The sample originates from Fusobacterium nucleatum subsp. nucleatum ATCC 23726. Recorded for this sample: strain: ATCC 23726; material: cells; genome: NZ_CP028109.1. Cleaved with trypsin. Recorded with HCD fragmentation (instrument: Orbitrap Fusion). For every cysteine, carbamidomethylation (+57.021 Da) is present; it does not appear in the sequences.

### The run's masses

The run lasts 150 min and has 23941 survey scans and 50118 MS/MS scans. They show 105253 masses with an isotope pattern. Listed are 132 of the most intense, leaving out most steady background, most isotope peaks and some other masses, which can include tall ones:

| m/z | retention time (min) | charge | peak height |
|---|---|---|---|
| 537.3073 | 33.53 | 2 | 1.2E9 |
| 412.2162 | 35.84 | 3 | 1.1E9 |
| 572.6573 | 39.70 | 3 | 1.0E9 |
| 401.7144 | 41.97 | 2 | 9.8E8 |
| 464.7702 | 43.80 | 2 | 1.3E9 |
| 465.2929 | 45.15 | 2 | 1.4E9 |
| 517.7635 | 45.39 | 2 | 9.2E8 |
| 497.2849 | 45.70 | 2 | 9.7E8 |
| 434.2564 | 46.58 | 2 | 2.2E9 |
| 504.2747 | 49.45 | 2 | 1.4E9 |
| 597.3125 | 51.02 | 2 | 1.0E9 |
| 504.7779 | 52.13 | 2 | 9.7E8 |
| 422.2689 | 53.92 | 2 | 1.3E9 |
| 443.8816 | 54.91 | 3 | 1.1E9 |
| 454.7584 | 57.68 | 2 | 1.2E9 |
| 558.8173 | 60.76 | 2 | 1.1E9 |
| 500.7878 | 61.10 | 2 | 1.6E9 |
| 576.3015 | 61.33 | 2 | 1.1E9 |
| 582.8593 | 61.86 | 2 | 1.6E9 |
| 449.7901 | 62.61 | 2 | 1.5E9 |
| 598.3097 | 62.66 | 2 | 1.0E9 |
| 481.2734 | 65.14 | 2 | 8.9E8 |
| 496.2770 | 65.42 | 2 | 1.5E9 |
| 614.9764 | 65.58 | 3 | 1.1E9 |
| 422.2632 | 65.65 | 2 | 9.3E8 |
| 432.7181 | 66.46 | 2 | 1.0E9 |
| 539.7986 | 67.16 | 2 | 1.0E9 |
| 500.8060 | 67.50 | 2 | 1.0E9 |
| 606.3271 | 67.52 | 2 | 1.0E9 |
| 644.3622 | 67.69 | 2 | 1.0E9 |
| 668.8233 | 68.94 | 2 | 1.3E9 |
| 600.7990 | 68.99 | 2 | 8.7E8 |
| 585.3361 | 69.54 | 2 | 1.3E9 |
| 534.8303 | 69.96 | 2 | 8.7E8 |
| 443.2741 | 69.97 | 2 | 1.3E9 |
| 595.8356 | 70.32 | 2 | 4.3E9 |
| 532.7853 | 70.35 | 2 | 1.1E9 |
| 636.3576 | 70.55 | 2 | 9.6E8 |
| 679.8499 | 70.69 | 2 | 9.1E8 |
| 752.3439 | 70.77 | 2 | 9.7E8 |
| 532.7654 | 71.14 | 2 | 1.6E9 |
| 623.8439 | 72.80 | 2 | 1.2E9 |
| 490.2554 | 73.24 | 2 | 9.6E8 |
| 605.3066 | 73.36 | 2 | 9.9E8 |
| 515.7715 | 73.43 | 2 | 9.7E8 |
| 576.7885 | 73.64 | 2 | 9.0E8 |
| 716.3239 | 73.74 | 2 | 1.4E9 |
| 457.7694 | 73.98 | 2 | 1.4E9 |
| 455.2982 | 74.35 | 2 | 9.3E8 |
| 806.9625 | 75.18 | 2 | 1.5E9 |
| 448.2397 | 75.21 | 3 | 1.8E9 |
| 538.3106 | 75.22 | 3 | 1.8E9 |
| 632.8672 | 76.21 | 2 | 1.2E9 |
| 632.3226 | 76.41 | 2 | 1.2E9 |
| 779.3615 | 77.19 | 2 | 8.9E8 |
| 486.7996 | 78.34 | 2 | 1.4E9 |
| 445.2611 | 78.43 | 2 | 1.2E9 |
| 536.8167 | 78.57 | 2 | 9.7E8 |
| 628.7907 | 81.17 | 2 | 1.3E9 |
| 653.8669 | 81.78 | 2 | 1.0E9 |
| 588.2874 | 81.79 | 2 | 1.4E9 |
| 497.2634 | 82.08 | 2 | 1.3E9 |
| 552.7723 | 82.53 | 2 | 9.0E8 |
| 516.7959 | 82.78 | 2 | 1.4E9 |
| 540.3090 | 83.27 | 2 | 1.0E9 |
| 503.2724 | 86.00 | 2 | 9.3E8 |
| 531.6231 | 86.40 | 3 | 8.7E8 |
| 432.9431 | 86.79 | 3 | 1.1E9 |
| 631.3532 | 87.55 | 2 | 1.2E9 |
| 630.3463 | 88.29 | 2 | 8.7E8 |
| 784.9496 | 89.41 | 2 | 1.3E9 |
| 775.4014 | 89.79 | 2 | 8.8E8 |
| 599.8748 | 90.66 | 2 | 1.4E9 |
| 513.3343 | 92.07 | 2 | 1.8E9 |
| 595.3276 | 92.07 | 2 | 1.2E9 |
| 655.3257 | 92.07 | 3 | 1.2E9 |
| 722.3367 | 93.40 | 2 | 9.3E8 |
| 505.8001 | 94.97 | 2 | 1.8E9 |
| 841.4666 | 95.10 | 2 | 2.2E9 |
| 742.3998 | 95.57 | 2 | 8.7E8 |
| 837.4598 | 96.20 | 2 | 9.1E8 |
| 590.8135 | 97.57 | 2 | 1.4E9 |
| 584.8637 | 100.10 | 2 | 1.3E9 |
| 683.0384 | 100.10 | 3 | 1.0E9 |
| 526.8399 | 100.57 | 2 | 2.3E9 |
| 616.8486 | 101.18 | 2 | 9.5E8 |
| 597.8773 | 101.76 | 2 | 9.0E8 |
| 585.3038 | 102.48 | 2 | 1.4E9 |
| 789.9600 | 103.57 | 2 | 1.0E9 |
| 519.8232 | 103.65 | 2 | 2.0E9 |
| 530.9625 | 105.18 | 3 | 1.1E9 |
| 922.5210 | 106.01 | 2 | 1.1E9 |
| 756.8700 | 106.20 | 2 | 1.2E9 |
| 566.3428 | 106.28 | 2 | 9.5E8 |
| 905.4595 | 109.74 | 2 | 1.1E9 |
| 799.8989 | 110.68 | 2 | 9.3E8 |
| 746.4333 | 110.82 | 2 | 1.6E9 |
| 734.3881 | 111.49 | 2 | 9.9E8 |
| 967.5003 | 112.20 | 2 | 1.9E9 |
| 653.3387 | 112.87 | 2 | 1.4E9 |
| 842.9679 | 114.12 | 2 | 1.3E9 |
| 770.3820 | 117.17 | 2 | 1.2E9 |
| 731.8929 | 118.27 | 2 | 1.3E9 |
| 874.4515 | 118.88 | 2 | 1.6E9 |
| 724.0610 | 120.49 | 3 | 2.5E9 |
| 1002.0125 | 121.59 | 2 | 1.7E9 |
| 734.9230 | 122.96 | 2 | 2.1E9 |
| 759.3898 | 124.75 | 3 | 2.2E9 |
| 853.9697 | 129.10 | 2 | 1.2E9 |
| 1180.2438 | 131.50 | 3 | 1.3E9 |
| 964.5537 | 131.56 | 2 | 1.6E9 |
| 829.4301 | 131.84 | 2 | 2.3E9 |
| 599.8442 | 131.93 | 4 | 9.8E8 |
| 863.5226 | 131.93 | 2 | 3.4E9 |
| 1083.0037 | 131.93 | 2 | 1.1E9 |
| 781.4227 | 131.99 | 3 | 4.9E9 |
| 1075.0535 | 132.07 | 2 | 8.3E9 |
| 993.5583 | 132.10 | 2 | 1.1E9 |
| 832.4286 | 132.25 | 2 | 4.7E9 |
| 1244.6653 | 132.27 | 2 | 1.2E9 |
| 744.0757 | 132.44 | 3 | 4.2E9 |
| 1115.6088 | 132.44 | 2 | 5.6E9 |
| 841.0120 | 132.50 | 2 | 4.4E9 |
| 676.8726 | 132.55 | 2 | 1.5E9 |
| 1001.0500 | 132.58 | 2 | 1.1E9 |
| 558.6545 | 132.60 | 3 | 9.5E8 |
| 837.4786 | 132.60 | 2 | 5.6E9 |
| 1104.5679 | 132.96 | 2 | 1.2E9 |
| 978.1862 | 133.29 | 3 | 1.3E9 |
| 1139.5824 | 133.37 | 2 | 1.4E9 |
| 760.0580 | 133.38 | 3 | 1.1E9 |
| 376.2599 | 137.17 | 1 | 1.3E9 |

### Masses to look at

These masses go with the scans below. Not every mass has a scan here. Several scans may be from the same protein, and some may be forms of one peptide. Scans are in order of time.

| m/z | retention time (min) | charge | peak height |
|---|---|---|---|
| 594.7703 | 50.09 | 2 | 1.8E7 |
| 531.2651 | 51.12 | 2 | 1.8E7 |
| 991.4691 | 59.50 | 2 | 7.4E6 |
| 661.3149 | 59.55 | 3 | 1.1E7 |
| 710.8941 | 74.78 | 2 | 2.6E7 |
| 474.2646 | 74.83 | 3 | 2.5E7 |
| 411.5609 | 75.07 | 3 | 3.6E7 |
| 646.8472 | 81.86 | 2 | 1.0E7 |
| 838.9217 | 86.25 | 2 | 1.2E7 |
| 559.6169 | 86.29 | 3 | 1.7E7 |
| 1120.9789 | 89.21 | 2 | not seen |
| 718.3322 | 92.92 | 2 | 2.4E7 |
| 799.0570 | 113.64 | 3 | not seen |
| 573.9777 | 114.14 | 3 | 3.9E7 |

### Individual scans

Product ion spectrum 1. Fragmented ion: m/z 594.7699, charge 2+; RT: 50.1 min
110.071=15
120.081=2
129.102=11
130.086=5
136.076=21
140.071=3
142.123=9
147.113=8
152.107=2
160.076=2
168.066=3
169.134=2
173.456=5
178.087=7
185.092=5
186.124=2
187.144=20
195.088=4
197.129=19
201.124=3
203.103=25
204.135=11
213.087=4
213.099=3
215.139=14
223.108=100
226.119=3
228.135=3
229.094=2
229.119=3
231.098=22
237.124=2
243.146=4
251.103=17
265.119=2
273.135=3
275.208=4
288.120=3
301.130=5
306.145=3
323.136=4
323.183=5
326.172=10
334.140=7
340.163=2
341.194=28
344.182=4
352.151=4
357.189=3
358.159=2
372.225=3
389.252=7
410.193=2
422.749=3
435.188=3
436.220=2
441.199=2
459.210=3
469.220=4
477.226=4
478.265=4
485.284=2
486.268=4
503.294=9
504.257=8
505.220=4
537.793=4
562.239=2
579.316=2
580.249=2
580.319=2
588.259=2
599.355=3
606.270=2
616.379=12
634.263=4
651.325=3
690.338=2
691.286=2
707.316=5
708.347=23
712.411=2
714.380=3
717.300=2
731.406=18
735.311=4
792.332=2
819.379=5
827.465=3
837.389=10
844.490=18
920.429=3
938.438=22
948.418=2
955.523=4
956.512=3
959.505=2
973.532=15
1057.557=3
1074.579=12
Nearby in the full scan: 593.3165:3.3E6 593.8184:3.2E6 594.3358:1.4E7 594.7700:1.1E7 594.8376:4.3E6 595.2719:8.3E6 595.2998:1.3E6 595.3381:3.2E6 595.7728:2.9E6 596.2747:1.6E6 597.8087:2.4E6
Peak identities:
147.11: y1 +K
204.14: y2 +G
341.19: y3 +H
504.26: y4 +Y
651.33: y5 +F
708.35: y6 +G
837.39: y7 +E
938.44: y8 +T
251.10: b2 +SY
352.15: b3 +T
129.10: y1-H2O
130.09: y1-NH3
186.12: y2-H2O
323.18: y3-H2O
819.38: y7-H2O
410.19: y7-H2O 2+
920.43: y8-H2O
334.14: b3-H2O
223.11: a2
195.09: int. HG
203.10: int. TE-CO
213.09: int. TE-H2O
231.10: int. TE
237.12: int. YT-CO
265.12: int. YT
273.14: int. YH-CO
288.12: int. TEG
301.13: int. YH
435.19: int. TEGF
505.22: int. GFYH
110.07: H immonium
120.08: F immonium
136.08: Y immonium
Likeliest peptide: SYTEGFYHGK
Conf.: 0.99
Alternative assignments: none close
Likely co-fragmented peptide: ITELDLNNKK (2+, m/z 594.34): b2 215.14, y2 275.21, b3 344.18, y3 389.25, y4 503.29, y5 616.38, y6 731.41, y7 844.49, y8 973.53, y9 1074.58

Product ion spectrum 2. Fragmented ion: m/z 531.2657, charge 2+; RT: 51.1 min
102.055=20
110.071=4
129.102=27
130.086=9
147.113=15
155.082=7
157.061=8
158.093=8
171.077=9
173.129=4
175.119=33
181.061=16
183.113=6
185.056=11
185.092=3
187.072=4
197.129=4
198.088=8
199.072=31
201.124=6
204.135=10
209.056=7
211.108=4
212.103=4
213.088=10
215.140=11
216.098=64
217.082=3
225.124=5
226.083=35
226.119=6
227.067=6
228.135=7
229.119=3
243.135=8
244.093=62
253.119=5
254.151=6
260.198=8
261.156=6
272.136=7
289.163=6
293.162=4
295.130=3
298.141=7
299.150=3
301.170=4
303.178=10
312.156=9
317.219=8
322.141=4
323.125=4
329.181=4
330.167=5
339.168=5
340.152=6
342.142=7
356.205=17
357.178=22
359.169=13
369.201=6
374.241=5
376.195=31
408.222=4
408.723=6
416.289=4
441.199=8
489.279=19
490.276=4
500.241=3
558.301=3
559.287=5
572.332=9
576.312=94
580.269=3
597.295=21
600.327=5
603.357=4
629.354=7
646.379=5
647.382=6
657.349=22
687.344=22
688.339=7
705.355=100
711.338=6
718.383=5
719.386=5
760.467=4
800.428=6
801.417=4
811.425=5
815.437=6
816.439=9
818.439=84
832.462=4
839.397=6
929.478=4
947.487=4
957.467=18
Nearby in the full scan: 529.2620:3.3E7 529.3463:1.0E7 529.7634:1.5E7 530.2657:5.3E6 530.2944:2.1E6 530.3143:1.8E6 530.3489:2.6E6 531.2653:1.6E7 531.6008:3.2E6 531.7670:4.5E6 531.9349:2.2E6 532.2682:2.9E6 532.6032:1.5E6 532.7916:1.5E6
Peak identities:
175.12: y1 +R
289.16: y2 +N
376.20: y3 +S
489.28: y4 +I
576.31: y5 +S
705.36: y6 +E
818.44: y7 +L
947.49: y8 +E
244.09: b2 +NE
357.18: b3 +L
158.09: y1-NH3
272.14: y2-NH3
359.17: y3-NH3
558.30: y5-H2O
559.29: y5-NH3
687.34: y6-H2O
800.43: y7-H2O
801.42: y7-NH3
929.48: y8-H2O
226.08: b2-H2O
227.07: b2-NH3
339.17: b3-H2O
340.15: b3-NH3
216.10: a2
329.18: a3
173.13: int. SI-CO
183.11: int. SI-H2O
199.07: int. ES-H2O
201.12: int. SI
215.14: int. EL-CO
217.08: int. ES
225.12: int. EL-H2O
243.14: int. EL
312.16: int. LES-H2O
330.17: int. LES
102.06: E immonium
Likeliest peptide: NELESISNR
Conf.: 0.99
Alternative assignments: none close
Likely co-fragmented peptide: RAGAPFGPGANPMHGR (3+, m/z 531.60): b4 356.21, y3 369.20, y4 500.24, y5 597.30, b6 600.33, b7 657.35, y6 711.34, b9 811.43, y8 839.40

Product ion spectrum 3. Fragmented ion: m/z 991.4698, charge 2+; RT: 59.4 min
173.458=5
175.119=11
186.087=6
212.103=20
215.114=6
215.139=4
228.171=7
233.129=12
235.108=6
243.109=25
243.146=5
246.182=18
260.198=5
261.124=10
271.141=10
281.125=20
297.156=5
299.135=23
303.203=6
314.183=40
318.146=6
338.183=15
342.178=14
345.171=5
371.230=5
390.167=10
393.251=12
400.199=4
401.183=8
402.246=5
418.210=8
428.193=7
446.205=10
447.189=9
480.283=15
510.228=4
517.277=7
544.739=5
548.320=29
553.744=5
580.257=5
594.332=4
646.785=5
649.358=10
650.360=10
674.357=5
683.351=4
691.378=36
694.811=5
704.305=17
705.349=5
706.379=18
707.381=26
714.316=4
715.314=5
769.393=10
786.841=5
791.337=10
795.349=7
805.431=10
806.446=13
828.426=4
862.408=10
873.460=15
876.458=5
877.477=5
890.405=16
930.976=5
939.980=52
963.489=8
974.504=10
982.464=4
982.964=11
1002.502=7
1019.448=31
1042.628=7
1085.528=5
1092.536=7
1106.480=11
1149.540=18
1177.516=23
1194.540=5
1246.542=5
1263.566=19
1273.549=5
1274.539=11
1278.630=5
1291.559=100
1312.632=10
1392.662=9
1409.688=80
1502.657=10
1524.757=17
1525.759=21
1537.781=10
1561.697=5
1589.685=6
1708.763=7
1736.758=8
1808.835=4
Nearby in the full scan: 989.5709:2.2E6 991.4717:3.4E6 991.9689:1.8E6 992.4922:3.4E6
Peak identities:
246.18: y2 +VK
393.25: y3 +F
480.28: y4 +S
594.33: y5 +N
691.38: y6 +P
876.46: y8 +AN
963.49: y9 +S
1092.54: y10 +E
1278.63: y12 +SV
345.17: b3 +MGR
704.31: b6 +ETE
791.34: b7 +S
890.41: b8 +V
1019.45: b9 +E
510.23: b9 2+
1106.48: b10 +S
553.74: b10 2+
1177.52: b11 +A
1291.56: b12 +N
694.81: b13 2+ +P
1502.66: b14 +N
1589.69: b15 +S
795.35: b15 2+
1736.76: b16 +F
228.17: y2-H2O
674.36: y6-NH3
544.74: b10-H2O 2+
580.26: b11-H2O 2+
1273.55: b12-H2O
1274.54: b12-NH3
786.84: b15-NH3 2+
862.41: a8
1263.57: a12
1561.70: a15
1708.76: a16
982.46: precursor-H2O 2+
982.96: precursor-NH3 2+
281.13: int. PNS-H2O
299.14: int. PNS
446.21: int. PNSF
Likeliest peptide: MGRETESVESANPNSFVK
Conf.: 0.99
Alternative assignments: none close

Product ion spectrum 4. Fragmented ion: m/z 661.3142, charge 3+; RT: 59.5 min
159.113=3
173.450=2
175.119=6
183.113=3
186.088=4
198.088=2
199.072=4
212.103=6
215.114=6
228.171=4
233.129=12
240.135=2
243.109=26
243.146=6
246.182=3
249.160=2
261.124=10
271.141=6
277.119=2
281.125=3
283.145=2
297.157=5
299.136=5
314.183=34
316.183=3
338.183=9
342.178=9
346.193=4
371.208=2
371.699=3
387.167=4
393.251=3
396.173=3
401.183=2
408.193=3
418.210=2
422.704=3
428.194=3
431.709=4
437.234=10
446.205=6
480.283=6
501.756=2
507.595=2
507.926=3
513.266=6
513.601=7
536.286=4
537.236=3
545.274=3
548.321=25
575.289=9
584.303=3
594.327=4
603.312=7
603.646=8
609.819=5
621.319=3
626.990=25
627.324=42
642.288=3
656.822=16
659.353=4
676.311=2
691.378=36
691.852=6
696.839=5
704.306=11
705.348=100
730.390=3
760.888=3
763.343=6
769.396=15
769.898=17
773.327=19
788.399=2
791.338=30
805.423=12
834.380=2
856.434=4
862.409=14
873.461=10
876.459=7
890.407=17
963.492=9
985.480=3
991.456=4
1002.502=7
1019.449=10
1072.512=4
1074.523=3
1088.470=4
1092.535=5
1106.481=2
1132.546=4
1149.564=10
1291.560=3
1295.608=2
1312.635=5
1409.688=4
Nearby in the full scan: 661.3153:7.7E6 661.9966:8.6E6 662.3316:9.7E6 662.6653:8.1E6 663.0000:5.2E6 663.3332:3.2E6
Same neutral mass as scan 3, at another charge and at about the same time. Recurring here: that scan's y2, y3, y4, y5, y6, y8, y9 and y10.
Peak identities:
246.18: y2 +VK
393.25: y3 +F
480.28: y4 +S
594.33: y5 +N
691.38: y6 +P
346.19: y6 2+
805.42: y7 +N
876.46: y8 +A
963.49: y9 +S
1092.54: y10 +E
704.31: b6
791.34: b7 +S
396.17: b7 2+
890.41: b8 +V
1019.45: b9 +E
1106.48: b10 +S
1291.56: b12 +AN
228.17: y2-H2O
788.40: y7-NH3
1074.52: y10-H2O
773.33: b7-H2O
387.17: b7-H2O 2+
1088.47: b10-H2O
676.31: a6
763.34: a7
862.41: a8
991.46: a9
281.13: int. PNS-H2O
299.14: int. PNS
446.21: int. PNSF
545.27: int. PNSFV
Likeliest peptide: MGRETESVESANPNSFVK
Conf.: 0.99
Alternative assignments: none close

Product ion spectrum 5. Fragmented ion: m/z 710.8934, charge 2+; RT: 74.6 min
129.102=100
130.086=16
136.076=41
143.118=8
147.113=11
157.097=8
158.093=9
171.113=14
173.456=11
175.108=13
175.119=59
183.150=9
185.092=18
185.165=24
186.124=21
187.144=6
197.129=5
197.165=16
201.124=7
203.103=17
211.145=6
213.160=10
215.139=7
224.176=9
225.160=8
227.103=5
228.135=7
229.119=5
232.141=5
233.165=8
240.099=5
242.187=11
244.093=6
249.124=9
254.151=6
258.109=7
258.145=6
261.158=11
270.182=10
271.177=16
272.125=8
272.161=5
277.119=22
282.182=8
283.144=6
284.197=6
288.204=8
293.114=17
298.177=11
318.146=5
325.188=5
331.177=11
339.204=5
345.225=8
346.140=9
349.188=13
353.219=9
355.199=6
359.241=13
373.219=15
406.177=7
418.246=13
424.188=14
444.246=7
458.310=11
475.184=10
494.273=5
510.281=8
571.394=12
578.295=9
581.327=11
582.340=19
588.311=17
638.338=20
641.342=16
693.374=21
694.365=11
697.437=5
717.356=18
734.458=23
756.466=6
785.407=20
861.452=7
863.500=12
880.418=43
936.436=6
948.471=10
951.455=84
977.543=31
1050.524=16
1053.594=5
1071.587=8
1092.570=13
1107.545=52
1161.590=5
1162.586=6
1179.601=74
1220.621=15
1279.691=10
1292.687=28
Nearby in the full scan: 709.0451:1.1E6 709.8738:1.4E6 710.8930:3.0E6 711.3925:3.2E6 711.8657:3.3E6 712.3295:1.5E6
Peak identities:
175.12: y1 +R
288.20: y2 +I
359.24: y3 +A
458.31: y4 +V
571.39: y5 +L
734.46: y6 +Y
863.50: y7 +E
977.54: y8 +N
1092.57: y9 +D
1179.60: y10 +S
1292.69: y11 +L
242.19: b2 +KL
444.25: b4 +SD
158.09: y1-NH3
271.18: y2-NH3
1161.59: y10-H2O
1162.59: y10-NH3
638.34: y11-NH3 2+
224.18: b2-H2O
225.16: b2-NH3
284.20: int. LVA
136.08: Y immonium
Likeliest peptide: KLSDNEYLVAIR
Conf.: 0.99
Alternative assignments: none close

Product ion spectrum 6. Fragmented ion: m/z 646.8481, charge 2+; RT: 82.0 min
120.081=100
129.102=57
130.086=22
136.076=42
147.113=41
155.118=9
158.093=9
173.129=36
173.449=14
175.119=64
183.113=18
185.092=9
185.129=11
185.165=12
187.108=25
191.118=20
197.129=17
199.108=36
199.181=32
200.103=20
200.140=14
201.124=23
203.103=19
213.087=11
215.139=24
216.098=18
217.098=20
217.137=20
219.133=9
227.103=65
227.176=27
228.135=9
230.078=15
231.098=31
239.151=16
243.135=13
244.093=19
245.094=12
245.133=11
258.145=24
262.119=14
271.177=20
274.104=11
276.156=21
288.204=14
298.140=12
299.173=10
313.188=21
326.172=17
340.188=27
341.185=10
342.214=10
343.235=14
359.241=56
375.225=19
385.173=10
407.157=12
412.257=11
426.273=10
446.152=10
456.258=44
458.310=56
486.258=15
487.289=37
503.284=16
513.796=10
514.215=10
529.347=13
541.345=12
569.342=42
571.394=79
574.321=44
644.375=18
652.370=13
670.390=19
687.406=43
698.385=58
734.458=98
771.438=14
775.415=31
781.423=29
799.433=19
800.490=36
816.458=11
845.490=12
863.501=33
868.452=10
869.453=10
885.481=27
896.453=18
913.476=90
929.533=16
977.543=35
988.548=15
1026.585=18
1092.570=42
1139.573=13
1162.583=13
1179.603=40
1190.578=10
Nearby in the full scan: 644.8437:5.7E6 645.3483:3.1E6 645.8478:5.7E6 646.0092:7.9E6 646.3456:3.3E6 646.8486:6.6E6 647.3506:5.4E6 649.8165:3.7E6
Relative to scan 5, the neutral mass is about 128.09 Da lighter. Shared peaks include scan 5's y3, y4, y5, y6, y7, y8, y9 and y10.
Peak identities:
175.12: y1 +R
288.20: y2 +I
359.24: y3 +A
458.31: y4 +V
571.39: y5 +L
734.46: y6 +Y
863.50: y7 +E
977.54: y8 +N
1092.57: y9 +D
1179.60: y10 +S
201.12: b2 +LS
158.09: y1-NH3
271.18: y2-NH3
342.21: y3-NH3
845.49: y7-H2O
1162.58: y10-NH3
183.11: b2-H2O
298.14: b3-H2O
173.13: a2
407.16: int. NEY
446.15: int. SDNE
136.08: Y immonium
Likeliest peptide: LSDNEYLVAIR
Conf.: 0.99
Alternative assignments: none close

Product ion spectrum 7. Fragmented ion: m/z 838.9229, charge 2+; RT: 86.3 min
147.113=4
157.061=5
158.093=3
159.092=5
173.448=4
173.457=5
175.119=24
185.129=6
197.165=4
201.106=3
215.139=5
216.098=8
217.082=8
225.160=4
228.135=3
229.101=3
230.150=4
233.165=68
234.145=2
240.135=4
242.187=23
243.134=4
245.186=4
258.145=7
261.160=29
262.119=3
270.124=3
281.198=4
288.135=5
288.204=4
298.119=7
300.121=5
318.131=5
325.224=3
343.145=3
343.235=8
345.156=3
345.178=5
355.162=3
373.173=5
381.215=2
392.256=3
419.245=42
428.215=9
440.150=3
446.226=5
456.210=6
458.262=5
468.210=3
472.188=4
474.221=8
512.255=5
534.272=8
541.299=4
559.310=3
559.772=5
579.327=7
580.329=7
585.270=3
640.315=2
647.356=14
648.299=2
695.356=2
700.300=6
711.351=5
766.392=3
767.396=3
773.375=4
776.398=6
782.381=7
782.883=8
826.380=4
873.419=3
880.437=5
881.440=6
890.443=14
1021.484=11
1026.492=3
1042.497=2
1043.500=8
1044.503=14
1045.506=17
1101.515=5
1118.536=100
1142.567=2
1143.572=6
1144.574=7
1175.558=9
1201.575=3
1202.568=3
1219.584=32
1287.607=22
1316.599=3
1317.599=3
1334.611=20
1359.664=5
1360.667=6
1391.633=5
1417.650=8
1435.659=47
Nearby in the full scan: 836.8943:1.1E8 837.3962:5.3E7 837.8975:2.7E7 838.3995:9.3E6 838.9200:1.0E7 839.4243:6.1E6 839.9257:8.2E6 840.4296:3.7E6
Peak identities:
175.12: y1 +R
288.20: y2 +L
419.25: y3 +M
534.27: y4 +D
647.36: y5 +L
776.40: y6 +E
890.44: y7 +N
1021.48: y8 +M
1118.54: y9 +P
559.77: y9 2+
1219.58: y10 +T
1334.61: y11 +D
1435.66: y12 +T
782.38: y13 2+ +K
242.19: b2 +IK
343.24: b3 +T
458.26: b4 +D
559.31: b5 +T
1143.57: b10
158.09: y1-NH3
873.42: y7-NH3
1101.52: y9-NH3
1201.58: y10-H2O
1202.57: y10-NH3
1316.60: y11-H2O
1417.65: y12-H2O
773.38: y13-H2O 2+
225.16: b2-NH3
325.22: b3-H2O
541.30: b5-H2O
201.11: int. PM-CO
215.14: int. EL-CO
217.08: int. TD
229.10: int. PM
230.15: int. KT
243.13: int. EL
300.12: int. TDT-H2O
318.13: int. TDT
343.15: int. PMN
345.18: int. KTD
446.23: int. KTDT
472.19: int. PMNE
585.27: int. PMNEL
700.30: int. PMNELD
782.88: y13 2+ 13C
1144.57: b10 13C
1317.60: y11-H2O 13C
Likeliest peptide: IKTDTPMNELDMLR
Conf.: 0.99
Alternative assignments: none close

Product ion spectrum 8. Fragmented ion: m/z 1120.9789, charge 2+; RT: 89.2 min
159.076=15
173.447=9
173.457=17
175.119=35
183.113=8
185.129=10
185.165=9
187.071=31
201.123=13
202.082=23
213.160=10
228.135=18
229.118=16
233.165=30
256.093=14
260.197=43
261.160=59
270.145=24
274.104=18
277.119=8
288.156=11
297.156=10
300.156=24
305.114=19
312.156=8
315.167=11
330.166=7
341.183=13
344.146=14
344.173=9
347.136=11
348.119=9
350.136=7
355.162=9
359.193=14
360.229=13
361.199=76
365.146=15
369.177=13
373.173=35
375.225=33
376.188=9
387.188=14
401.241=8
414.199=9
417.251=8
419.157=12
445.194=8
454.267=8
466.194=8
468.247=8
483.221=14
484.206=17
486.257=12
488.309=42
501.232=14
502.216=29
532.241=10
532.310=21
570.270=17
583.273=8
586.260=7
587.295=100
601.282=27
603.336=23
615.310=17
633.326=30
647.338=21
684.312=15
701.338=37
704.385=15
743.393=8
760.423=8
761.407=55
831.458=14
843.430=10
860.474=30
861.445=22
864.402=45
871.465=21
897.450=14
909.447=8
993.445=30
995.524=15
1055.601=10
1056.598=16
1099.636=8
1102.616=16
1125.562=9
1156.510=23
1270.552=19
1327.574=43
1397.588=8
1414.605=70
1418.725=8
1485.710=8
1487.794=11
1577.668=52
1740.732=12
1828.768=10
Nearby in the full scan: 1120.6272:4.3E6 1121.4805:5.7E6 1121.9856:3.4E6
Peak identities:
175.12: y1 +R
361.20: y2 +W
587.30: y4 +PE
701.34: y5 +N
864.40: y6 +Y
993.45: y7 +E
1156.51: y8 +Y
1270.55: y9 +N
1327.57: y10 +G
1414.61: y11 +S
1577.67: y12 +Y
1740.73: y13 +Y
187.07: b2 +DA
300.16: b3 +L
414.20: b4 +N
501.23: b5 +S
344.17: y2-NH3
570.27: y4-NH3
684.31: y5-NH3
1397.59: y11-NH3
483.22: b5-H2O
484.21: b5-NH3
159.08: a2
297.16: int. LNS-H2O
315.17: int. LNS
347.14: int. NSY-H2O
365.15: int. NSY
Likeliest peptide: DALNSYYSGNYEYNPEWR
Conf.: 0.99
Alternative assignments: none close

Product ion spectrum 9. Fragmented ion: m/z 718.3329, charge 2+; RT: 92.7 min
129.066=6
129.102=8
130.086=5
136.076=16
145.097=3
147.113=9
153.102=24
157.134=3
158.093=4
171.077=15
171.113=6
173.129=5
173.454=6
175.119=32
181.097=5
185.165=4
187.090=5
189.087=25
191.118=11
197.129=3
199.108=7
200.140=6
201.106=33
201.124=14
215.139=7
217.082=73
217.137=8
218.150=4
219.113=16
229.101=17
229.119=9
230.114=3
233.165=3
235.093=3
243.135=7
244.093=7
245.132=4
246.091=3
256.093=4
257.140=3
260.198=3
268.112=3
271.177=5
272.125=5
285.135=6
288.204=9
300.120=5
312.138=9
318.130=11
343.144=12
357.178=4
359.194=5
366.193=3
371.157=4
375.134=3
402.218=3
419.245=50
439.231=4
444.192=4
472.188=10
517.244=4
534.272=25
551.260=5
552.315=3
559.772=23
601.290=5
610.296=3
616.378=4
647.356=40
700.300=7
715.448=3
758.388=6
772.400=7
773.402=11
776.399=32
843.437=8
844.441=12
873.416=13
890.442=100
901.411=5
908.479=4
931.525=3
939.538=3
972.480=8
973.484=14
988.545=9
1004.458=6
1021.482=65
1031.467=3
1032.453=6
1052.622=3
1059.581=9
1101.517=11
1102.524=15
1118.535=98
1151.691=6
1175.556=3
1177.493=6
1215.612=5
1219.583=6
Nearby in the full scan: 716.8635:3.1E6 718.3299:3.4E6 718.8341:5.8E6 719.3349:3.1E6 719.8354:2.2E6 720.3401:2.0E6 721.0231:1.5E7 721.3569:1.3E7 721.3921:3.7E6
Compared with scan 7, this peptide measures about 241.18 Da lighter. Recurring here: scan 7's y4, y5, y6, y7, y8, y9, y9 2+ and y10. Shifted by that mass: scan 7's b4 to 217.08 (b2 here), b5 to 318.13 (b3 here).
Peak identities:
175.12: y1 +R
288.20: y2 +L
419.25: y3 +M
534.27: y4 +D
647.36: y5 +L
776.40: y6 +E
890.44: y7 +N
1021.48: y8 +M
1118.54: y9 +P
559.77: y9 2+
1219.58: y10 +T
610.30: y10 2+
217.08: b2 +TD
318.13: b3 +T
158.09: y1-NH3
271.18: y2-NH3
402.22: y3-NH3
517.24: y4-NH3
758.39: y6-H2O
873.42: y7-NH3
1004.46: y8-NH3
1101.52: y9-NH3
551.26: y9-NH3 2+
601.29: y10-H2O 2+
300.12: b3-H2O
189.09: a2
171.11: int. TP-CO
181.10: int. TP-H2O
199.11: int. TP
201.11: int. PM-CO
201.12: int. LD-CO
215.14: int. EL-CO
217.14: int. ML-CO
229.10: int. PM
229.12: int. LD
243.14: int. EL
244.09: int. NE
245.13: int. ML
246.09: int. MN
343.14: int. PMN
357.18: int. NEL
375.13: int. MNE
444.19: int. TPMN
472.19: int. PMNE
700.30: int. PMNELD
1102.52: y9-NH3 13C
Likeliest peptide: TDTPMNELDMLR
Conf.: 0.99
Alternative assignments: none close

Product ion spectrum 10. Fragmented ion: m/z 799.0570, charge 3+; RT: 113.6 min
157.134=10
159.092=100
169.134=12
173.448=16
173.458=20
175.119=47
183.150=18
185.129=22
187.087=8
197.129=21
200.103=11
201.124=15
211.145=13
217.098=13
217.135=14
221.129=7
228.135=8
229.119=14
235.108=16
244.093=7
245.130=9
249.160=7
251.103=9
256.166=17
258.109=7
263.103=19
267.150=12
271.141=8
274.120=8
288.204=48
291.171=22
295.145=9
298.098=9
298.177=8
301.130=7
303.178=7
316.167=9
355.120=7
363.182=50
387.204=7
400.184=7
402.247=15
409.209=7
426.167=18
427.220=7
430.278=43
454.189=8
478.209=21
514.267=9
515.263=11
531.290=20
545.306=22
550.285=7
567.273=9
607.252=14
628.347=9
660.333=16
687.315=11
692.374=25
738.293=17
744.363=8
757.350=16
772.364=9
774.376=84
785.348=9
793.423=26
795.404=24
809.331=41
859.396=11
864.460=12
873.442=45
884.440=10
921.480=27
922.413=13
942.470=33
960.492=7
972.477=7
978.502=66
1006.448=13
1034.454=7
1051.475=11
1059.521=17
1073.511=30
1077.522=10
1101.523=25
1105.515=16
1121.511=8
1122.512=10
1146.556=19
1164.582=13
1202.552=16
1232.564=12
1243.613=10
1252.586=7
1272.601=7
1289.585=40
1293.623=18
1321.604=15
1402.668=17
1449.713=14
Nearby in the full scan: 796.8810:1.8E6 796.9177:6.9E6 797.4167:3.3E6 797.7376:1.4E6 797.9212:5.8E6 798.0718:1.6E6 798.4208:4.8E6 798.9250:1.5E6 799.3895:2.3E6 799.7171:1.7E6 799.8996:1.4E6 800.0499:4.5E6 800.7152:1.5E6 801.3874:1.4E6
Peak identities: -
Likeliest peptide: unknown
Part of the spectrum fits: LDSVGYHSLEMWGGATFDAALR (3+, m/z 799.38): y1 175.12, b2 229.12, y2 288.20, y4 430.28, y5 545.31, y6 692.37, b7 772.36, y7 793.42, b8 859.40, y8 864.46, y9 921.48, b9 972.48, y10 978.50, b10 1101.52, y11 1164.58, b11 1232.56

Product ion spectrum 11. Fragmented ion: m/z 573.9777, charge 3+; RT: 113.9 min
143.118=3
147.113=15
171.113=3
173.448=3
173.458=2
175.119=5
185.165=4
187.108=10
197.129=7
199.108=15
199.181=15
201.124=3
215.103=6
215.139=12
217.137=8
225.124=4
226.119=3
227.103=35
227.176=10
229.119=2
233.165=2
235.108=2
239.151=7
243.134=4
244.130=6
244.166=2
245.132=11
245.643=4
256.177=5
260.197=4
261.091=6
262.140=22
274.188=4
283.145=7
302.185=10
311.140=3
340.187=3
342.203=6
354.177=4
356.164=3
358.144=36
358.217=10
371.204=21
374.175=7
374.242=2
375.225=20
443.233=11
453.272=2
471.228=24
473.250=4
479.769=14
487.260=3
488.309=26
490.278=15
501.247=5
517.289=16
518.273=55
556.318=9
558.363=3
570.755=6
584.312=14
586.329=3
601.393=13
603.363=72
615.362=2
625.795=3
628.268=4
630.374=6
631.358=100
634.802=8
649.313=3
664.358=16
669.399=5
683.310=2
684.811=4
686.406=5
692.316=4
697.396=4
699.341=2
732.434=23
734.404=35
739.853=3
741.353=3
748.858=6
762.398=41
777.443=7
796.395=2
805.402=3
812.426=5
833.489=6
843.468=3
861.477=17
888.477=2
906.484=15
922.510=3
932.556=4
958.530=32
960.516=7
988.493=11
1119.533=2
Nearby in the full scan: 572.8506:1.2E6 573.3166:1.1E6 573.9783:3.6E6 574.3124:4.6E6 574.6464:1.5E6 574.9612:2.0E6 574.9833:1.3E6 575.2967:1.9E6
Peak identities:
147.11: y1 +K
262.14: y2 +D
375.23: y3 +L
488.31: y4 +L
601.39: y5 +I
732.43: y6 +M
861.48: y7 +E
958.53: y8 +P
479.77: y8 2+
256.18: b2 +VR
371.20: b3 +D
518.27: b4 +F
631.36: b5 +I
762.40: b6 +M
988.49: b8 +PE
1119.53: b9 +M
244.13: y2-H2O
843.47: y7-H2O
239.15: b2-NH3
354.18: b3-NH3
501.25: b4-NH3
490.28: a4
603.36: a5
734.40: a6
199.11: int. PE-CO
199.18: int. IL-CO
201.12: int. LD-CO
217.14: int. IM-CO
227.10: int. PE
227.18: int. IL
229.12: int. LD
245.13: int. IM
261.09: int. EM
342.20: int. LLD
356.16: int. EMI-H2O
358.14: int. MPE
358.22: int. MIL
374.18: int. EMI
471.23: int. IMPE
487.26: int. EMIL
584.31: int. PEMIL
697.40: int. PEMILL
Likeliest peptide: VRDFIMPEMILLDK
Conf.: 0.99
Alternative assignments: none close
Likely co-fragmented peptide: EIELFGWVR (2+, m/z 574.81): y1 175.12, b2 243.13, y2 274.19, y4 517.29, y5 664.36, y6 777.44, y7 906.48

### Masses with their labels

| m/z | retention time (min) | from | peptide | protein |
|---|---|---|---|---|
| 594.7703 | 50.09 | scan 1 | SYTEGFYHGK | yegQ |
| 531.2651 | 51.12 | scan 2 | NELESISNR | yegQ |
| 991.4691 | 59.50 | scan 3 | MGRETESVESANPNSFVK | yegQ |
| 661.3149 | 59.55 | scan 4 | MGRETESVESANPNSFVK | yegQ |
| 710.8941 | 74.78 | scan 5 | KLSDNEYLVAIR | yegQ |
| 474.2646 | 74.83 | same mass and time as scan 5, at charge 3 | KLSDNEYLVAIR | yegQ |
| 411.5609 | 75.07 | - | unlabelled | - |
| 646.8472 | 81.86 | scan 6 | LSDNEYLVAIR | yegQ |
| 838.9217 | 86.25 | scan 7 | IKTDTPMNELDMLR | yegQ |
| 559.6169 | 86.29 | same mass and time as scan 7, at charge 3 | IKTDTPMNELDMLR | yegQ |
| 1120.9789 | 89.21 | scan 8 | DALNSYYSGNYEYNPEWR | yegQ |
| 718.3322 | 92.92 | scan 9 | TDTPMNELDMLR | yegQ |
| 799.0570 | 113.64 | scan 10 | unlabelled | - |
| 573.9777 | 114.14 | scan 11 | VRDFIMPEMILLDK | yegQ |

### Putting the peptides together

- Scans 1, 2, 3, 4, 5, 6, 7, 8, 9 and 11: 9 peptides of Peptidase, U32 family (yegQ, D5RCV1). These scans cover residues 270-306, 333-344 and 362-407 of its 410 residues.